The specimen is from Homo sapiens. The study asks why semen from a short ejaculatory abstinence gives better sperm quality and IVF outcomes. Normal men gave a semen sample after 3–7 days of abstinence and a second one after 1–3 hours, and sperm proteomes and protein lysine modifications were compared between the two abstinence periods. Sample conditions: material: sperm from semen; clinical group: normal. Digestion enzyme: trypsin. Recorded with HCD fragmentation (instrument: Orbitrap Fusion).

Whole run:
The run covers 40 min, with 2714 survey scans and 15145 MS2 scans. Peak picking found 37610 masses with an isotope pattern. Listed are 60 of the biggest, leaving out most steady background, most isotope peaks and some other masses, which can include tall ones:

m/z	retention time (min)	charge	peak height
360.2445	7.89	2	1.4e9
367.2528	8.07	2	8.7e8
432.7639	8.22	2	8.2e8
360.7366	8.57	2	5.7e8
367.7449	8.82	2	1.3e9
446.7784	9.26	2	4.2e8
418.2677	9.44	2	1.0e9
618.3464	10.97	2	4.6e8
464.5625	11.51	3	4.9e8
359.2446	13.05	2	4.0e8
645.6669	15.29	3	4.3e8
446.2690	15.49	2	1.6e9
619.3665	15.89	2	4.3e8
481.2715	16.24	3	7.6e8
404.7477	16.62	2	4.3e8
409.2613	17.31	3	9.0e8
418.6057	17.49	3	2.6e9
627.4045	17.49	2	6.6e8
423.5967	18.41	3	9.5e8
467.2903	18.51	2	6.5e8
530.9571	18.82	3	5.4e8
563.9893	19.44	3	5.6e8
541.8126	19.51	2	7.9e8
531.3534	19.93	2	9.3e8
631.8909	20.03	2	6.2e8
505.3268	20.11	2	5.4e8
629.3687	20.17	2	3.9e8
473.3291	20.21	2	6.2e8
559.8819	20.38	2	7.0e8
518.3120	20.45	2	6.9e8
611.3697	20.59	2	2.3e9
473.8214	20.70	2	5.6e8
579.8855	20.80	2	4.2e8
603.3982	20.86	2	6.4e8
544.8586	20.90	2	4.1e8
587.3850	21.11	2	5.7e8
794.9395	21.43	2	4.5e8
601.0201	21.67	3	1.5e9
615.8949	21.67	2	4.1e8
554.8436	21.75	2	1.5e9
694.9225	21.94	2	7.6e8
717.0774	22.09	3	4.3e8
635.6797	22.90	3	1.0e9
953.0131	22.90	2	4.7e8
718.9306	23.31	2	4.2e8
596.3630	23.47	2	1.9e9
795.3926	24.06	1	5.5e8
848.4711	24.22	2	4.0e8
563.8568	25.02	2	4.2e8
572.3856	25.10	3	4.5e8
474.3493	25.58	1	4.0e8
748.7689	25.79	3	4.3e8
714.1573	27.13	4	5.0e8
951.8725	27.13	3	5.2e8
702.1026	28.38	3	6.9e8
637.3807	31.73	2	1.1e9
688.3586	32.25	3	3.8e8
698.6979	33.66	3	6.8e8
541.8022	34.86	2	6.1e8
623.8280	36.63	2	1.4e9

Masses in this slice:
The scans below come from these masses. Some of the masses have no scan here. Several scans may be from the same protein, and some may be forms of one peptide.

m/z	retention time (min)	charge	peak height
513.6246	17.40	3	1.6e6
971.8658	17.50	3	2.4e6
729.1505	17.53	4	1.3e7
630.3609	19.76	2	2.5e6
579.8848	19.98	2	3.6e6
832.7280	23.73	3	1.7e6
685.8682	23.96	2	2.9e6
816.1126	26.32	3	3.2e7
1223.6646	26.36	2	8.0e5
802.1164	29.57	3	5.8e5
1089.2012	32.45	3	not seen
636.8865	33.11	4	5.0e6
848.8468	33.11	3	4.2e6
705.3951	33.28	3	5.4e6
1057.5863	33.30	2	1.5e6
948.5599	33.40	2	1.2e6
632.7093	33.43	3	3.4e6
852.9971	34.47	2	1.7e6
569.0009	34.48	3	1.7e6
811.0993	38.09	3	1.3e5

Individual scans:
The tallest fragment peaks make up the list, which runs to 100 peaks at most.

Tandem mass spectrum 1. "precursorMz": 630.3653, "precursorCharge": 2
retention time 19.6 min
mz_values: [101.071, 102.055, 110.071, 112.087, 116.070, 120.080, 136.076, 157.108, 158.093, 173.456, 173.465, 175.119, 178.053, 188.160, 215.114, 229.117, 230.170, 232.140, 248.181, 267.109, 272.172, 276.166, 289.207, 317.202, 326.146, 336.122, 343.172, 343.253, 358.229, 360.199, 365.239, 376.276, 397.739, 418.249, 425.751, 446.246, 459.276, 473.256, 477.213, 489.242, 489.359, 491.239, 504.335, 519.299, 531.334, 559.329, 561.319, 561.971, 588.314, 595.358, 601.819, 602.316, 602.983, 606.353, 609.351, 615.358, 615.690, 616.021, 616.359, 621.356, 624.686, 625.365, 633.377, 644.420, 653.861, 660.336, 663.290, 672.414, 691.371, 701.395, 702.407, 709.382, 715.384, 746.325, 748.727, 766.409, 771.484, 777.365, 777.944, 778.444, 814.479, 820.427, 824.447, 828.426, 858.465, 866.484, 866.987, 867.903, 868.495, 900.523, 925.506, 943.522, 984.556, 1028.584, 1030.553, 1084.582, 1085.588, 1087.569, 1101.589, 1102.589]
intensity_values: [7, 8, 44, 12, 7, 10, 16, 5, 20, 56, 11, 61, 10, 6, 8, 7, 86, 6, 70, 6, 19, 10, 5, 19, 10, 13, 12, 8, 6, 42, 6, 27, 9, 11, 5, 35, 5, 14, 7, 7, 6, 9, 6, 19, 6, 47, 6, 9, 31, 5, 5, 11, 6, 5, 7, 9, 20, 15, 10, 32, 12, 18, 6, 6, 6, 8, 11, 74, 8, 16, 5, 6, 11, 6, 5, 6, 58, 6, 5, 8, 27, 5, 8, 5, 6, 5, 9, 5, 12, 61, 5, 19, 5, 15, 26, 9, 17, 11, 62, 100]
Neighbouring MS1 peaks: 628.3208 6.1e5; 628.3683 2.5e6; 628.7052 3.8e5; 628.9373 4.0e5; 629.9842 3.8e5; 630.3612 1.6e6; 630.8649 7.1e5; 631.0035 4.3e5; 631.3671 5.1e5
Leading candidate: [TMT6plex]-SELLVEQGR
Confidence: confident, 99%
Fragment annotation: 101.07 immonium Q; 102.06 immonium E; 112.09 immonium R-NH3; 157.11 y1-H2O; 158.09 y1-NH3; 175.12 y1; 215.11 y2-NH3; 230.17 tag ion; 232.14 y2; 289.21 a1; 317.20 b1; 343.17 y3-NH3; 360.20 y3; 418.25 a2; 446.25 b2; 489.24 y4; 531.33 a3; 559.33 b3; 588.31 y5; 621.36 precursor-H2O^2; 644.42 a4; 672.41 b4; 701.40 y6; 771.48 b5; 814.48 y7; 900.52 b6; 925.51 y8-H2O; 943.52 y8; 1028.58 b7

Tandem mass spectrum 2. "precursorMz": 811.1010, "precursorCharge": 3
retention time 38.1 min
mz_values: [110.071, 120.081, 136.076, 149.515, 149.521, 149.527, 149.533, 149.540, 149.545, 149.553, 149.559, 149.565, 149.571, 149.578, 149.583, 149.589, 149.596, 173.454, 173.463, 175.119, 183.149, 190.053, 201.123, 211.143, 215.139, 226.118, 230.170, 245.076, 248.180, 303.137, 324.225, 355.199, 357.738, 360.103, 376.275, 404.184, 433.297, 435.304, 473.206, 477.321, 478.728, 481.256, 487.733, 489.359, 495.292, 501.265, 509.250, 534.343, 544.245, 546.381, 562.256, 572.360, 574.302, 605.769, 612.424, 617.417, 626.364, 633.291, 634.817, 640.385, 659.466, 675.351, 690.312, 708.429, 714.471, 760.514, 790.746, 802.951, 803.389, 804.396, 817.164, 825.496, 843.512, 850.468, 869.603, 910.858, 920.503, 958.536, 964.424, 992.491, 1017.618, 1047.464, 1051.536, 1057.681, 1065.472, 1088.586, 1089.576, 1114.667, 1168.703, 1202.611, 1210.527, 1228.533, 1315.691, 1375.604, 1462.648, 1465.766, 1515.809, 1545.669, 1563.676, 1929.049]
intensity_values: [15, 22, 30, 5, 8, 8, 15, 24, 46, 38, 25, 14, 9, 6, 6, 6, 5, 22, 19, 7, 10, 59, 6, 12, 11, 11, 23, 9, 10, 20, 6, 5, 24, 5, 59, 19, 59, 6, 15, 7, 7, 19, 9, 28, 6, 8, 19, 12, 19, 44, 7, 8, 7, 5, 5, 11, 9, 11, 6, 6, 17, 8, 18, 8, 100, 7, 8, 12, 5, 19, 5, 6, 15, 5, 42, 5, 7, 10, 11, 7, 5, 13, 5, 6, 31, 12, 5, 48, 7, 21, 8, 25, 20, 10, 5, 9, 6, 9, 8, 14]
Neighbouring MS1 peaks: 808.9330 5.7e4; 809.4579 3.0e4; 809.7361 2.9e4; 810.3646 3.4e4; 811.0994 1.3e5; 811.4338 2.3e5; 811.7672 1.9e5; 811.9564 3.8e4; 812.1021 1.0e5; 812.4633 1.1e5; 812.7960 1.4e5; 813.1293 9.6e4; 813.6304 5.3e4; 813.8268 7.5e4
Leading candidate: [Acetyl]-M[Oxidation]ITSAAGIISLLDEDEPQLK[TMT6plex]
Confidence: confident, 99%
Fragment annotation: 190.05 b1; 230.17 tag ion; 303.14 b2; 357.74 y4^2; 360.10 internal DED; 376.28 y1; 404.18 b3; 473.21 b4-H2O; 489.36 y2; 544.25 b5-H2O; 562.26 b5; 617.42 y3; 633.29 b6; 690.31 b7; 714.47 y4; 803.39 b8; 825.50 y5-H2O; 843.51 y5; 958.54 y6; 1202.61 y8; 1315.69 y9; 1515.81 y11

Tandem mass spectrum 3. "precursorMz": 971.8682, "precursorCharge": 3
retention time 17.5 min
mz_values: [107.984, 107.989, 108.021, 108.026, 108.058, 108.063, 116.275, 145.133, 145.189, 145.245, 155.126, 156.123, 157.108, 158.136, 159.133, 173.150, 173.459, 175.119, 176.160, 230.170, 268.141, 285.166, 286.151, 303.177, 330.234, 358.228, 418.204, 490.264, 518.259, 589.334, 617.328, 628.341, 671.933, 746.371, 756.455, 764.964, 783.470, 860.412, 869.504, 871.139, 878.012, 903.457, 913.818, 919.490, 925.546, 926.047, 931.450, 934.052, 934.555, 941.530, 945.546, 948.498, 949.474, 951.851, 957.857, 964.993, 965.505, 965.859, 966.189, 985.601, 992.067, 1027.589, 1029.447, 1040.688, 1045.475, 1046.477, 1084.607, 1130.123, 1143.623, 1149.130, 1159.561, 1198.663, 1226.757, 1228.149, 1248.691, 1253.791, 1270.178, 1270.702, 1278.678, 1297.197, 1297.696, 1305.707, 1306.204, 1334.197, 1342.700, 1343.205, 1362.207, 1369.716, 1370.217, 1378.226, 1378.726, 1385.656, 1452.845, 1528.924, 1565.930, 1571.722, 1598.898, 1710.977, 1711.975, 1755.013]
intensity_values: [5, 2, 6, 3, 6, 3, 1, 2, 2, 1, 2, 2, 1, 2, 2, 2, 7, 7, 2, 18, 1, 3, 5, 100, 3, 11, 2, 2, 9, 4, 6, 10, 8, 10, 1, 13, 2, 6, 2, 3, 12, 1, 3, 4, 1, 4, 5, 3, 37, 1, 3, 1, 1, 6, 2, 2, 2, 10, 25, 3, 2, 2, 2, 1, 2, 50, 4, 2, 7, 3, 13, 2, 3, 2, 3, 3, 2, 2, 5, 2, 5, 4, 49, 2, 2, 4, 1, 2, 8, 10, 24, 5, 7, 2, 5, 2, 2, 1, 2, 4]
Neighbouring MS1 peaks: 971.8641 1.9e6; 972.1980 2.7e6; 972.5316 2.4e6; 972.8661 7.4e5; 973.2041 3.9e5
Leading candidate: [TMT6plex]-QC[Carbamidomethyl]VENADLPEGEK[TMT6plex]K[TMT6plex]PIDQR
Confidence: probable, 90%
Fragment annotation: 157.11 y1-H2O; 175.12 y1; 230.17 tag ion; 285.17 y2-H2O; 286.15 y2-NH3; 303.18 y2; 330.23 a1; 358.23 b1; 418.20 y3; 490.26 a2; 518.26 b2; 589.33 a3; 617.33 b3; 628.34 y5; 671.93 y7^2; 746.37 b4; 756.46 y9-NH3^2; 764.96 y9^2; 860.41 b5; 869.50 y11-NH3^2; 878.01 y11^2; 903.46 a6; 925.55 y12-H2O^2; 926.05 y12-NH3^2; 931.45 b6; 934.56 y12^2; 964.99 b13^2; 965.86 precursor-H2O^3; 966.19 precursor-NH3^3; 985.60 y6; 992.07 y13^2; 1027.59 y14^2; 1029.45 b7-NH3; 1046.48 b7; 1084.61 y15^2; 1143.62 b14^2; 1149.13 y16^2; 1159.56 b8; 1198.66 y17^2; 1248.69 b16^2; 1278.68 y18^2; 1297.20 b17-H2O^2; 1297.70 b17-NH3^2; 1306.20 b17^2; 1385.66 b10; 1528.92 y9; 1571.72 b12; 1755.01 y11

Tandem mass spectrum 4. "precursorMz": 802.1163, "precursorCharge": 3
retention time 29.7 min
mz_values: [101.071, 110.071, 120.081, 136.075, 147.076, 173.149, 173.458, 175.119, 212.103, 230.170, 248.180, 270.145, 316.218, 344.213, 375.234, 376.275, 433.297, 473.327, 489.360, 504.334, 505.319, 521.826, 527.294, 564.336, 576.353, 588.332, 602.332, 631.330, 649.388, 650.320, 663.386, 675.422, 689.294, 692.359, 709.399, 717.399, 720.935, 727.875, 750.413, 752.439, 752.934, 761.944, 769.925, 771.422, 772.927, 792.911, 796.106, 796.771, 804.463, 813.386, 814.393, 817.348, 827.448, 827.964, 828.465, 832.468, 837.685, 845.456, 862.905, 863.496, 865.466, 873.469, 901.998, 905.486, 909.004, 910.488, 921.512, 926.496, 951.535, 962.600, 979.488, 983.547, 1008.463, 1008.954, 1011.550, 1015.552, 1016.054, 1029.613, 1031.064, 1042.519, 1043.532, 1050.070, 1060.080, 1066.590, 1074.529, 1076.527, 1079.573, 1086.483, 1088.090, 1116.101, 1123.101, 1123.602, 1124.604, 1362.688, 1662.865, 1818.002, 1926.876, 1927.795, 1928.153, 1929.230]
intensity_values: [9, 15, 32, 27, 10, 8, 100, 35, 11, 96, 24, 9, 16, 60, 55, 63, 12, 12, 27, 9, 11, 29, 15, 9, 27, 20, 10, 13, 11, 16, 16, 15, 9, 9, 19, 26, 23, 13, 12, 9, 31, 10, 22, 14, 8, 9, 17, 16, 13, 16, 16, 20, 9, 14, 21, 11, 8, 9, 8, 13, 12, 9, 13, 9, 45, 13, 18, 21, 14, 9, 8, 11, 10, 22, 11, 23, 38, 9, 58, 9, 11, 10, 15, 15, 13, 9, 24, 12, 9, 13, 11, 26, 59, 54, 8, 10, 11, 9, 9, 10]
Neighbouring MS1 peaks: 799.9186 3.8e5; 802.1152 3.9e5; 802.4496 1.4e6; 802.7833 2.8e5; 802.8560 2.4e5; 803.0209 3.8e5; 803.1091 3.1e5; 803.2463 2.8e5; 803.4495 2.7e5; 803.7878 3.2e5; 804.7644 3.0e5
Leading candidate: [TMT6plex]-NPFPK[TMT6plex]PGESEIFIDSIR
Confidence: confident, 99%
Fragment annotation: 120.08 immonium F; 175.12 y1; 230.17 tag ion; 316.22 a1; 344.21 b1; 375.23 y3; 521.83 b5^2; 588.33 b3; 663.39 b8^2; 750.41 y6; 771.42 b10^2; 796.11 precursor-H2O^3; 827.96 b11^2; 828.47 b11^2 M+1; 863.50 y7; 909.00 y14^2; 1015.55 b14^2; 1016.05 b14^2 M+1; 1031.06 y16^2; 1050.07 b15-H2O^2; 1079.57 y9; 1362.69 y12

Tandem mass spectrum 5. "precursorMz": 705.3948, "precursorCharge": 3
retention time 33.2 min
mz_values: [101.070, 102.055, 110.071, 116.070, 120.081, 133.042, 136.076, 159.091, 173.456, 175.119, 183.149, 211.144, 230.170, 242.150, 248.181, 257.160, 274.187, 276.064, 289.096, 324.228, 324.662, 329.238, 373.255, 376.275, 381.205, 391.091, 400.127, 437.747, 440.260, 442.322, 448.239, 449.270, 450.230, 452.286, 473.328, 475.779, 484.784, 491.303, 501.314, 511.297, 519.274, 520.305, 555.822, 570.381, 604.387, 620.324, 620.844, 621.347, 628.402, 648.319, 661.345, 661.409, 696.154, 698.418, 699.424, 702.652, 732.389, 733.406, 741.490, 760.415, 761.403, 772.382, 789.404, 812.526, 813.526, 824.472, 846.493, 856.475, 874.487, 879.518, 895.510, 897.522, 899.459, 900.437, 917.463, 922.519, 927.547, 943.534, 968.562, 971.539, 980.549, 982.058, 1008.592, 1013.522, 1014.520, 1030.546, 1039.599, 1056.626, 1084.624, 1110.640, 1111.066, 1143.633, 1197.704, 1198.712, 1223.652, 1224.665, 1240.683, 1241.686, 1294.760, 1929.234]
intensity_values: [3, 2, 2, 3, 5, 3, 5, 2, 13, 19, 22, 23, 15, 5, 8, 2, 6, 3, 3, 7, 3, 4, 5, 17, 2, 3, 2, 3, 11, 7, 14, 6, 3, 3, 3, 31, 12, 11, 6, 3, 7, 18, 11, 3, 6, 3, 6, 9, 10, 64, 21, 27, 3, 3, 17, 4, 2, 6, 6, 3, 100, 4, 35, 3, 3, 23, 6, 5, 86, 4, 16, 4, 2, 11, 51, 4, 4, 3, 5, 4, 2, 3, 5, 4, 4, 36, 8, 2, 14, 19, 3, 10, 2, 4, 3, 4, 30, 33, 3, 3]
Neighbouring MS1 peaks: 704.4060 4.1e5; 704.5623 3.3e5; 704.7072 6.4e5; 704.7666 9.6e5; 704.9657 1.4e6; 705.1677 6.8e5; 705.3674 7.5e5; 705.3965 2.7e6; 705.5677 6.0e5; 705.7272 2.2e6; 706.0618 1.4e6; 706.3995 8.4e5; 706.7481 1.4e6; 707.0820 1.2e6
Leading candidate: [TMT6plex]-W[Dioxidation]AELLPLLQQC[Carbamidomethyl]QVVR
Confidence: probable, 90%
Fragment annotation: 101.07 immonium Q; 102.06 immonium E; 133.04 immonium C(cam); 159.09 immonium W; 175.12 y1; 183.15 internal LP-CO; 211.14 internal LP; 230.17 tag ion; 242.15 internal LQ; 257.16 y2-NH3; 274.19 y2; 289.10 internal QC[Carbamidomethyl]; 324.23 internal LLP; 373.26 y3; 448.24 b1; 452.29 internal PLLQ; 501.31 y4; 519.27 b2; 620.32 a3; 620.84 y10^2; 621.35 y10^2 M+1; 648.32 b3; 661.35 y5; 733.41 a4; 761.40 b4; 772.38 y6-NH3; 789.40 y6; 846.49 a5; 856.48 b5-H2O; 874.49 b5; 900.44 y7-NH3; 917.46 y7; 971.54 b6; 1013.52 y8-NH3; 1014.52 y8-NH3 M+1; 1030.55 y8; 1056.63 a7; 1084.62 b7; 1143.63 y9; 1197.70 b8; 1198.71 b8 M+1; 1223.65 y10-NH3; 1224.67 y10-NH3 M+1; 1240.68 y10; 1241.69 y10 M+1

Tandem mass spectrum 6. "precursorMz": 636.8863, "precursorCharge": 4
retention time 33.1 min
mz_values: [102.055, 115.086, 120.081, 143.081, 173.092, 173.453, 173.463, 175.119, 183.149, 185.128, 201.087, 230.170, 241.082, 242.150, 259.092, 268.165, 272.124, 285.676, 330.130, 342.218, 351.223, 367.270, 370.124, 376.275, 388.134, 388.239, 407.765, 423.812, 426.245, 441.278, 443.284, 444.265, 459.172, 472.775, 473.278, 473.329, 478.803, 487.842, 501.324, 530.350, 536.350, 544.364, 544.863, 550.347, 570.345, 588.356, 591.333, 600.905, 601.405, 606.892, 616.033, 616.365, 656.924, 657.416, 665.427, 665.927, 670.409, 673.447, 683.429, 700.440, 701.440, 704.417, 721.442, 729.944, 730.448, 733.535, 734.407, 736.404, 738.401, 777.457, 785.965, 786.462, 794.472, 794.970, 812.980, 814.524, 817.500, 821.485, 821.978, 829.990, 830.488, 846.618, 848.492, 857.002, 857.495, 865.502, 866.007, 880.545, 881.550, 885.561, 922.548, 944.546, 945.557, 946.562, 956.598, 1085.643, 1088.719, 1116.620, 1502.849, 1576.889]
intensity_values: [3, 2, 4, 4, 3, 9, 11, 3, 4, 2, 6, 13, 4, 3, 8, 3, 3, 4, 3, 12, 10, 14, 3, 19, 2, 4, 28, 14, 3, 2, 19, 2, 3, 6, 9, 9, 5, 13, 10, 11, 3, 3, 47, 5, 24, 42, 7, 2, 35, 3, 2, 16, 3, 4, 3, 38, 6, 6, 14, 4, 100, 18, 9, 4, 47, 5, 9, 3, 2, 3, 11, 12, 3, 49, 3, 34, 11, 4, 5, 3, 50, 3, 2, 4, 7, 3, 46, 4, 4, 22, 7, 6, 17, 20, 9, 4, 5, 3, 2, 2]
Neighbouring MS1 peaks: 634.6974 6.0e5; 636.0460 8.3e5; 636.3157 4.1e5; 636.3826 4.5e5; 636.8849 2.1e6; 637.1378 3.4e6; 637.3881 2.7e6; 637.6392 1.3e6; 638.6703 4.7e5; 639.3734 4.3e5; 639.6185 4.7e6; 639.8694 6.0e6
Leading candidate: [TMT6plex]-SAISLLAAEEEINQLK[TMT6plex]K[TMT6plex]
Confidence: confident, 99%
Fragment annotation: 102.06 immonium E; 115.09 internal AA-CO; 143.08 internal AA; 173.09 internal AE-CO; 185.13 internal AI; 201.09 internal AE; 230.17 tag ion; 241.08 internal EE-H2O; 242.15 internal QL; 259.09 internal EE; 272.12 internal AAE; 330.13 internal AEE; 367.27 y2^2; 370.12 internal EEE-H2O; 376.28 y1; 388.13 internal EEE; 388.24 b2; 423.81 y3^2; 459.17 internal AEEE; 473.33 a3; 487.84 y4^2; 501.32 b3; 536.35 y5-NH3^2; 544.86 y5^2; 570.35 b4-H2O; 588.36 b4; 601.41 y6^2; 656.92 y7-H2O^2; 657.42 y7-NH3^2; 665.93 y7^2; 673.45 a5; 683.43 b5-H2O; 701.44 b5; 721.44 y8-H2O^2; 730.45 y8^2; 733.54 y2; 785.97 y9-H2O^2; 786.46 y9-NH3^2; 794.97 y9^2; 814.52 b6; 821.49 y10-H2O^2; 821.98 y10-NH3^2; 830.49 y10^2; 846.62 y3; 857.00 y11-H2O^2; 857.50 y11-NH3^2; 866.01 y11^2; 885.56 b7; 922.55 y12^2; 956.60 b8; 1085.64 b9; 1088.72 y5

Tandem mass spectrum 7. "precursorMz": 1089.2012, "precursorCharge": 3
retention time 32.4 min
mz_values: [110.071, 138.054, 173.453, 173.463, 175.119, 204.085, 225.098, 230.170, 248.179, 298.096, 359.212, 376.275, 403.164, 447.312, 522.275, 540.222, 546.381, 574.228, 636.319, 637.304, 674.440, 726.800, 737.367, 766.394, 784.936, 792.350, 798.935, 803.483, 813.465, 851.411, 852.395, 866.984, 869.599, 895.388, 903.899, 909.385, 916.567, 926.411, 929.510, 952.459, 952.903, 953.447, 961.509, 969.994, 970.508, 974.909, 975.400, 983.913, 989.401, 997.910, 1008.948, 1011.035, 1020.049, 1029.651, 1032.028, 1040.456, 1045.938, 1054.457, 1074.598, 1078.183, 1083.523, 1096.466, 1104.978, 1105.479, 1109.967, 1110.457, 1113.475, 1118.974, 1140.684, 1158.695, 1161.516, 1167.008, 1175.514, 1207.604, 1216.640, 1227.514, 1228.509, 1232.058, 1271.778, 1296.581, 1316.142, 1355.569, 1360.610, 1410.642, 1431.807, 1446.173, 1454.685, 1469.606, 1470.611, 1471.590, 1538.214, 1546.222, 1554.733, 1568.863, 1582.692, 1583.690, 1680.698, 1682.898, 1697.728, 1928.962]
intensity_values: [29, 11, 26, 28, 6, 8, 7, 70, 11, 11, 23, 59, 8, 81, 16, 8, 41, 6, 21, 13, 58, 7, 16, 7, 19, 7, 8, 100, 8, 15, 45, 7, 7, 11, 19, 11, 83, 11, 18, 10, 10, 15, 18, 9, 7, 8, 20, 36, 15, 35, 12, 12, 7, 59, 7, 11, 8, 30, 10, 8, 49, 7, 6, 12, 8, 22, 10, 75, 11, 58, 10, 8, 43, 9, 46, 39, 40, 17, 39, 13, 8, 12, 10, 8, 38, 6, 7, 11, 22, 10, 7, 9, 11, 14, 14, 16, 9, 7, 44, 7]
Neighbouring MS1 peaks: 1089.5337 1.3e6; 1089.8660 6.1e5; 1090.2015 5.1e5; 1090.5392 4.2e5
Leading candidate: [TMT6plex]-EYNTN[Deamidated]TC[Carbamidomethyl]DQNLNHC[Carbamidomethyl]LELIEQVAK[TMT6plex]
Confidence: possible, 60%
Also possible: [TMT6plex]-EYNTNTC[Carbamidomethyl]DQN[Deamidated]LNHC[Carbamidomethyl]LELIEQVAK[TMT6plex] - unlikely, 30%
Localization is not certain.
Fragment annotation (first sequence): 110.07 immonium H; 230.17 tag ion; 298.10 internal HC[Carbamidomethyl]; 359.21 b1; 376.28 y1; 403.16 internal C[Carbamidomethyl]LE; 447.31 y2; 522.28 b2; 540.22 internal HC[Carbamidomethyl]LE; 546.38 y3; 636.32 b3; 674.44 y4; 737.37 b4; 784.94 y11^2; 803.48 y5; 852.40 b5; 909.39 b13-NH3^2; 916.57 y6; 953.45 b6; 989.40 b14-NH3^2; 997.91 b14^2; 1011.04 y15-NH3^2; 1029.65 y7; 1045.94 b15-NH3^2; 1054.46 b15^2; 1083.52 precursor-NH3^3; 1109.97 b16-H2O^2; 1110.46 b16-NH3^2; 1113.48 b7; 1118.97 b16^2; 1140.68 y8-H2O; 1158.70 y8; 1167.01 b17-NH3^2; 1175.51 b17^2; 1207.60 y18^2; 1228.51 b8; 1232.06 b18^2; 1271.78 y9; 1296.58 b19^2; 1360.61 b20^2; 1431.81 y10; 1470.61 b10; 1568.86 y11; 1583.69 b11; 1680.70 b12-NH3; 1682.90 y12; 1697.73 b12

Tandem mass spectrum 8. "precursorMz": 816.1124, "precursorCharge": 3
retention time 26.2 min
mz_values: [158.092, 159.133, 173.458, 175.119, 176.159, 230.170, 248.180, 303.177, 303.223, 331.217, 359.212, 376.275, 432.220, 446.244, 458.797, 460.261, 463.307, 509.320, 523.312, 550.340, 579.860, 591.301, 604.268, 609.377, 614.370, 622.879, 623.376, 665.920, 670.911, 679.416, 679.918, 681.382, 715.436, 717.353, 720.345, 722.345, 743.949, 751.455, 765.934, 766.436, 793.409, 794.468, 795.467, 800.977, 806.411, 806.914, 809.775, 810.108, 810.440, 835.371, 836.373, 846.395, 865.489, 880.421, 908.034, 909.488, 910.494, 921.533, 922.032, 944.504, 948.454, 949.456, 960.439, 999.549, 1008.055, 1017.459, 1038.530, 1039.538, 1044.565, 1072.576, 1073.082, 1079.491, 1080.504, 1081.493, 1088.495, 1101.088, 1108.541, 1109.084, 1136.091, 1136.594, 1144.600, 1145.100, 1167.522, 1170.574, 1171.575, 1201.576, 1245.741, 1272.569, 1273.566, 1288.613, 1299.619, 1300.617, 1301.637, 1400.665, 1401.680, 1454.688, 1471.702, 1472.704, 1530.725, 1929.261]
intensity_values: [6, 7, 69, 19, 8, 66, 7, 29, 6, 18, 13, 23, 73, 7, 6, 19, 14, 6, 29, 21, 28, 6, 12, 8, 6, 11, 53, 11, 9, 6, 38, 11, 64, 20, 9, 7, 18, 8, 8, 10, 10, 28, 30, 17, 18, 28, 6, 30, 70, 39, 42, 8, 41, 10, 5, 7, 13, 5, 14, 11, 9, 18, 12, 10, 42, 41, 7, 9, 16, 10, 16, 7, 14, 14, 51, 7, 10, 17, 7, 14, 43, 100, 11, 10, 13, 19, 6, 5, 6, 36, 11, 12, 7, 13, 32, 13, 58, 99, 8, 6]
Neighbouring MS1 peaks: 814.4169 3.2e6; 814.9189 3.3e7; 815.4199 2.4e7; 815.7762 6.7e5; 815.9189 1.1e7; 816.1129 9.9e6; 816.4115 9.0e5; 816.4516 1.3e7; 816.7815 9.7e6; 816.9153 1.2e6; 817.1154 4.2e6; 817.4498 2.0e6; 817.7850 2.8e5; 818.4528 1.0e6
Leading candidate: [TMT6plex]-ESLK[TMT6plex]ELSLAGNELGDEGAR
Confidence: confident, 99%
Fragment annotation: 158.09 y1-NH3; 175.12 y1; 230.17 tag ion; 303.18 y3; 331.22 a1; 359.21 b1; 432.22 y4; 446.24 b2; 458.80 b4^2; 523.31 b5^2; 579.86 b6^2; 604.27 y6; 614.37 b7-H2O^2; 623.38 b7^2; 670.91 b8-H2O^2; 679.92 b8^2; 715.44 b9^2; 717.35 y7; 743.95 b10^2; 810.11 precursor-H2O^3; 810.44 precursor-NH3^3; 846.40 y8; 865.49 b12^2; 922.03 b13^2; 944.50 y16^2; 960.44 y9; 999.55 b15-NH3^2; 1008.06 b15^2; 1017.46 y10; 1044.57 y18^2; 1072.58 b16^2; 1073.08 b16^2 M+1; 1088.50 y11; 1101.09 b17^2; 1201.58 y12; 1245.74 b7; 1288.61 y13; 1530.73 y15
Probably mixed in: [TMT6plex]-TEMEDLMSSK[TMT6plex] [z=2] - 376.28 y1; 460.26 b2; 463.31 y2; 550.34 y3; 591.30 b3; 681.38 y4; 720.35 b4; 794.47 y5; 835.37 b5; 909.49 y6; 948.45 b6; 1038.53 y7; 1079.49 b7

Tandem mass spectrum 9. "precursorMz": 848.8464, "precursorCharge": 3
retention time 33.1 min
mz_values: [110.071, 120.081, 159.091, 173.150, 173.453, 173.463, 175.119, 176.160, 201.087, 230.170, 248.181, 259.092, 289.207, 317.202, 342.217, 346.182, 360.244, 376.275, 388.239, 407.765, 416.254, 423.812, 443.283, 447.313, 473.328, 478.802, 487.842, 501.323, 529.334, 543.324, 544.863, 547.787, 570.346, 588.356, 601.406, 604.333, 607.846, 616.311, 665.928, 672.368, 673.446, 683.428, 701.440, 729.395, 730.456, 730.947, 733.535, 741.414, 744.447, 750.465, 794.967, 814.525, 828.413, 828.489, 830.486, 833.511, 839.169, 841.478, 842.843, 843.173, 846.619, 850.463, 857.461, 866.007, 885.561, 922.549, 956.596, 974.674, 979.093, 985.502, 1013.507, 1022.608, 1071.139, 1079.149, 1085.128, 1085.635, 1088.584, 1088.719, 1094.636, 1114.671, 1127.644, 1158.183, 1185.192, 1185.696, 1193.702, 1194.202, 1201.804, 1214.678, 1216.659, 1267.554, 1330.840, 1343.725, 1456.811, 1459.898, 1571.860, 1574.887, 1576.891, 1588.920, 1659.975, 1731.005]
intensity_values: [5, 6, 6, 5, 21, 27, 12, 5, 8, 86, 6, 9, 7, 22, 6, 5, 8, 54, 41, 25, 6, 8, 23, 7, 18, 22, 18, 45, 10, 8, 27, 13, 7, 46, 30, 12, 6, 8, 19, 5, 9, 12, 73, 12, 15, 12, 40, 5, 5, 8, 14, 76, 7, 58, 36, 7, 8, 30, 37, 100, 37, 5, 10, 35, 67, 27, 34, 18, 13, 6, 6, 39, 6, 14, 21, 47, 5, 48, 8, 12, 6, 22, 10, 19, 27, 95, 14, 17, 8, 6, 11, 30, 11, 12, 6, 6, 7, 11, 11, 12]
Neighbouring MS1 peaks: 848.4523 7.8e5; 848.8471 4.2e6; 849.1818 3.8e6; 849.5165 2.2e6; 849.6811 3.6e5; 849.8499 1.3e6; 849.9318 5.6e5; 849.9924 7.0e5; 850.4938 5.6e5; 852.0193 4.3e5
Same neutral mass as scan 6, at another charge and at about the same time. Recurring here: that scan's y5, y5^2, y6^2, y7^2, y9^2, y10^2, y11^2 and y12^2.
Leading candidate: [TMT6plex]-SAISLLAAEEEINQLK[TMT6plex]K[TMT6plex]
Confidence: confident, 99%
Fragment annotation: 201.09 internal AE; 230.17 tag ion; 259.09 internal EE; 289.21 a1; 317.20 b1; 360.24 a2; 376.28 y1; 388.24 b2; 423.81 y3^2; 473.33 a3; 487.84 y4^2; 501.32 b3; 544.86 y5^2; 570.35 b4-H2O; 588.36 b4; 601.41 y6^2; 665.93 y7^2; 673.45 a5; 683.43 b5-H2O; 701.44 b5; 733.54 y2; 794.97 y9^2; 814.53 b6; 830.49 y10^2; 842.84 precursor-H2O^3; 843.17 precursor-NH3^3; 846.62 y3; 866.01 y11^2; 885.56 b7; 922.55 y12^2; 956.60 b8; 974.67 y4; 979.09 y13^2; 1022.61 y14^2; 1079.15 y15^2; 1085.13 b16^2; 1085.64 b9; 1088.72 y5; 1114.67 y16^2; 1201.80 y6; 1214.68 b10; 1330.84 y7; 1343.73 b11; 1456.81 b12; 1459.90 y8; 1588.92 y9; 1659.98 y10; 1731.01 y11

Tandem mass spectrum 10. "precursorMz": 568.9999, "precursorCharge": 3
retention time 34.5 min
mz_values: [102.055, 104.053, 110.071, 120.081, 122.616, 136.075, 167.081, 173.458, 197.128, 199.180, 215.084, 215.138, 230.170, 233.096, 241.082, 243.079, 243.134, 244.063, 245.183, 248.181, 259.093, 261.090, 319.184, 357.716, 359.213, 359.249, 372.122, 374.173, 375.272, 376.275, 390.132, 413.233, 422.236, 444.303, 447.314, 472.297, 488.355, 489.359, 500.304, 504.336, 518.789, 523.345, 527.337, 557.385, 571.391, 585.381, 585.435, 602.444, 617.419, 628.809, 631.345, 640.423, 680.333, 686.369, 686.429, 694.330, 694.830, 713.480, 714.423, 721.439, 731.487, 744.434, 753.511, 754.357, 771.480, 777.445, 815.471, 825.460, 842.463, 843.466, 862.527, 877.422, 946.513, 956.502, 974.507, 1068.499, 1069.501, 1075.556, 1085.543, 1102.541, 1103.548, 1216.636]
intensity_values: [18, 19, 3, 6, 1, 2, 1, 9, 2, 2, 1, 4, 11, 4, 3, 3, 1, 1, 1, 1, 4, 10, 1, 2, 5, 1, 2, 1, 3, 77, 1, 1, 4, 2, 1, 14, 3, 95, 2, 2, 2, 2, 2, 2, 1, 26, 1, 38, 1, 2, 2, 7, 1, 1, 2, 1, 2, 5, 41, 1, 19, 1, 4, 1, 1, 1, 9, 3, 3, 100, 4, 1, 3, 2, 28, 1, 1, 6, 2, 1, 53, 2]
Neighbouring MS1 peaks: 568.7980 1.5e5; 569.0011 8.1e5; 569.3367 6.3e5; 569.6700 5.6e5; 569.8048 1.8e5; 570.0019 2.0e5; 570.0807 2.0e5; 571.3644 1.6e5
Leading candidate: [TMT6plex]-ELLEEMEILK[TMT6plex]
Confidence: confident, 99%
Fragment annotation: 102.06 immonium E; 104.05 immonium M; 215.14 internal LE-CO; 230.17 tag ion; 233.10 internal EM-CO; 241.08 internal EE-H2O; 243.08 internal EM-H2O; 243.13 internal LE; 245.18 y2^2; 259.09 internal EE; 261.09 internal EM; 359.21 b1; 359.25 y1-NH3; 372.12 internal EEM-H2O; 374.17 internal MEI; 376.28 y1; 390.13 internal EEM; 444.30 a2; 472.30 b2; 489.36 y2; 557.39 a3; 585.38 b3; 602.44 y3; 686.43 a4; 713.48 y4-H2O; 714.42 b4; 731.49 y4; 815.47 a5; 825.46 b5-H2O; 843.47 b5; 862.53 y5; 946.51 a6; 956.50 b6-H2O; 974.51 b6; 1075.56 a7; 1085.54 b7-H2O; 1103.55 b7; 1216.64 b8

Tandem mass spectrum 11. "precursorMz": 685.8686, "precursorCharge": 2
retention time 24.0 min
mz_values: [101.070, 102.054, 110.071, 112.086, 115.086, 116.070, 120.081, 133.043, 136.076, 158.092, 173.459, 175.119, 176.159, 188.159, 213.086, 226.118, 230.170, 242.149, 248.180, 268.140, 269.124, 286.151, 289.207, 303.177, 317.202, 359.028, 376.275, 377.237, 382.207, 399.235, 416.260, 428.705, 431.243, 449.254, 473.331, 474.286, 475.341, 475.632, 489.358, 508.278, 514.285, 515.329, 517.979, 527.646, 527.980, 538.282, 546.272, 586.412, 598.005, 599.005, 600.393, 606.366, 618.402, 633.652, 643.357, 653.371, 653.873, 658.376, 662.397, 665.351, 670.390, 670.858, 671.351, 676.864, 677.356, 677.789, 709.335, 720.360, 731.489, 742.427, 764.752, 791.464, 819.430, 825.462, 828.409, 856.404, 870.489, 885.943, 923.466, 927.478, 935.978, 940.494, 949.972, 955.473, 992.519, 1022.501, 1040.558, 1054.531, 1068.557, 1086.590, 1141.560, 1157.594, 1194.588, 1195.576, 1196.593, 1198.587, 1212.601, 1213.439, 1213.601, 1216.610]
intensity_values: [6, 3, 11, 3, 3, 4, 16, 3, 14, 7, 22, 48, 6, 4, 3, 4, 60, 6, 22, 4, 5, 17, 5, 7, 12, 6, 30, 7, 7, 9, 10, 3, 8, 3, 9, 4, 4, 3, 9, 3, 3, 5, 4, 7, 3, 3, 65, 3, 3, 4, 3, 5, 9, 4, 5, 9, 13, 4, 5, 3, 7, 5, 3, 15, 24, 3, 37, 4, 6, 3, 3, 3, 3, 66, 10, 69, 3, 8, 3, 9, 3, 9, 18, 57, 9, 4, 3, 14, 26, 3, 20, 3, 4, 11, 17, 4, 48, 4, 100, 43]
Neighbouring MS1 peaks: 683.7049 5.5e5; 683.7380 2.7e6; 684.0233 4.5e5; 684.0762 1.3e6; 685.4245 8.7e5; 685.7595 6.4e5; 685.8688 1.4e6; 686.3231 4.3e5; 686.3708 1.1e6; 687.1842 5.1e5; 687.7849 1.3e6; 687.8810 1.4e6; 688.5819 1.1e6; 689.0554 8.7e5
Leading candidate: [TMT6plex]-SNDYFVLQR
Confidence: confident, 99%
Fragment annotation: 101.07 immonium Q; 112.09 immonium R-NH3; 120.08 immonium F; 136.08 immonium Y; 158.09 y1-NH3; 175.12 y1; 230.17 tag ion; 242.15 internal LQ; 286.15 y2-NH3; 289.21 a1; 303.18 y2; 317.20 b1; 399.24 y3-NH3; 416.26 y3; 431.24 b2; 515.33 y4; 546.27 b3; 662.40 y5; 676.86 precursor-H2O^2; 677.36 precursor-NH3^2; 709.34 b4; 825.46 y6; 828.41 a5; 856.40 b5; 923.47 y7-NH3; 927.48 a6; 940.49 y7; 955.47 b6; 1040.56 a7; 1054.53 y8; 1068.56 b7

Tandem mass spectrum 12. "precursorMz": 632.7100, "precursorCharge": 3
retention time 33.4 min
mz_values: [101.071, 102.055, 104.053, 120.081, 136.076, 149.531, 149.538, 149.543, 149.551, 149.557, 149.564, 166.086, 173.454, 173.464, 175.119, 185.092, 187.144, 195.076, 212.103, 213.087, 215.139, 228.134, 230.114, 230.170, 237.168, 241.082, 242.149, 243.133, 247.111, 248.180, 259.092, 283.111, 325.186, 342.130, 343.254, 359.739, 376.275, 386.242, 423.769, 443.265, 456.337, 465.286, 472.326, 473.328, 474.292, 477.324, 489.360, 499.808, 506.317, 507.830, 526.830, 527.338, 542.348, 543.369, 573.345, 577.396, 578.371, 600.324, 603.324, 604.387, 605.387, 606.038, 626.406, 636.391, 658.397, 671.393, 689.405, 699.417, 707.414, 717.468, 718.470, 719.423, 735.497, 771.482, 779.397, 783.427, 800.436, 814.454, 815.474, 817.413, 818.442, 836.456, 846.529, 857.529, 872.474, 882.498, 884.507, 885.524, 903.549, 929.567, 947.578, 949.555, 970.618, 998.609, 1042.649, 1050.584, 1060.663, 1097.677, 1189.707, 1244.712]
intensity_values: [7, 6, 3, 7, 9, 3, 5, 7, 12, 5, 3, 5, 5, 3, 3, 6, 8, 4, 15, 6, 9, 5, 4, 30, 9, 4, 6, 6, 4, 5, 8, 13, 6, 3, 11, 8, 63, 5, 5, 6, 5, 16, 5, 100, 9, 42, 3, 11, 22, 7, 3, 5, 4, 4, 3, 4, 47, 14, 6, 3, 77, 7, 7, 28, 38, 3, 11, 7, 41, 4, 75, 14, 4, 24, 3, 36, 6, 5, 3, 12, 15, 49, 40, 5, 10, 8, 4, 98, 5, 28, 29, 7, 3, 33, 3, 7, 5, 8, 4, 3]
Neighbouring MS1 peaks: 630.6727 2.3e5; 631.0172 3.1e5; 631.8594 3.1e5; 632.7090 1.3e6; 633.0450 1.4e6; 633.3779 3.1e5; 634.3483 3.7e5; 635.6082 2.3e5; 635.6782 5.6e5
Leading candidate: [TMT6plex]-LYVIQTLEETTK[TMT6plex]
Confidence: confident, 99%
Fragment annotation: 101.07 immonium Q; 102.06 immonium E; 136.08 immonium Y; 187.14 internal TL-CO; 212.10 internal QT-H2O; 215.14 internal TL; 230.11 internal QT; 230.17 tag ion; 241.08 internal EE-H2O; 242.15 internal IQ; 243.13 internal LE; 259.09 internal EE; 343.25 b1; 376.28 y1; 477.32 y2; 506.32 b2; 577.40 a3; 578.37 y3; 605.39 b3; 689.41 y4-H2O; 707.41 y4; 718.47 b4; 818.44 y5-H2O; 836.46 y5; 846.53 b5; 929.57 b6-H2O; 947.58 b6; 1042.65 b7-H2O; 1050.58 y7; 1060.66 b7; 1189.71 b8

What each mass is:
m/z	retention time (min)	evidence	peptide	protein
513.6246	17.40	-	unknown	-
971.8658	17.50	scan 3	[TMT6plex]-QC[Carbamidomethyl]VENADLPEGEK[TMT6plex]K[TMT6plex]PIDQR	PSMD1
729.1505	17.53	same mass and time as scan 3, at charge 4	[TMT6plex]-QC[Carbamidomethyl]VENADLPEGEK[TMT6plex]K[TMT6plex]PIDQR	PSMD1
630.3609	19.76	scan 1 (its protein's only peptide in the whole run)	[TMT6plex]-SELLVEQGR	RAD50 (rests on one peptide)
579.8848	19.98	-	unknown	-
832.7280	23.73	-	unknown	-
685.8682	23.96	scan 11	[TMT6plex]-SNDYFVLQR	TBC1D8B
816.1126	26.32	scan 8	[TMT6plex]-ESLK[TMT6plex]ELSLAGNELGDEGAR	RNH1
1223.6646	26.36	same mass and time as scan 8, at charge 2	[TMT6plex]-ESLK[TMT6plex]ELSLAGNELGDEGAR	RNH1
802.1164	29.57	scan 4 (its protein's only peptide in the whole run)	[TMT6plex]-NPFPK[TMT6plex]PGESEIFIDSIR	LRRC18 (rests on one peptide)
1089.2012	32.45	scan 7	[TMT6plex]-EYNTN[Deamidated]TC[Carbamidomethyl]DQNLNHC[Carbamidomethyl]LELIEQVAK[TMT6plex] (site uncertain)	SPATA18
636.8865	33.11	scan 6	[TMT6plex]-SAISLLAAEEEINQLK[TMT6plex]K[TMT6plex]	SPATA18
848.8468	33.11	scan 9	[TMT6plex]-SAISLLAAEEEINQLK[TMT6plex]K[TMT6plex]	SPATA18
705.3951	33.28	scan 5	[TMT6plex]-W[Dioxidation]AELLPLLQQC[Carbamidomethyl]QVVR	RNH1
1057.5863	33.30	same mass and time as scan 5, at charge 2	[TMT6plex]-W[Dioxidation]AELLPLLQQC[Carbamidomethyl]QVVR	RNH1
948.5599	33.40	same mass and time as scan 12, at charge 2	[TMT6plex]-LYVIQTLEETTK[TMT6plex]	TBC1D8B
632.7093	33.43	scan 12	[TMT6plex]-LYVIQTLEETTK[TMT6plex]	TBC1D8B
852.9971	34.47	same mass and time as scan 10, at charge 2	[TMT6plex]-ELLEEMEILK[TMT6plex]	CDC42BPB
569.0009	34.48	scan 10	[TMT6plex]-ELLEEMEILK[TMT6plex]	CDC42BPB
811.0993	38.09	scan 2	[Acetyl]-M[Oxidation]ITSAAGIISLLDEDEPQLK[TMT6plex]	PSMD1

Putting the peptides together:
- Scans 2 and 3: 2 peptides of 26S proteasome non-ATPase regulatory subunit 1 (PSMD1, Q99460). These scans cover residues 1-20 and 111-129 of its 953 residues.
- Scans 5 and 8: 2 peptides of Ribonuclease inhibitor (RNH1, P13489). These scans cover residues 20-34 and 284-302 of its 461 residues.
- Scans 6, 7 and 9: 2 peptides of Mitochondria-eating protein (SPATA18, Q8TC71). These scans cover residues 27-49 and 156-172 of its 538 residues.
- Scans 11 and 12: 2 peptides of TBC1 domain family member 8B (TBC1D8B, Q0IIM8). These scans cover residues 22-30 and 770-781 of its 1120 residues.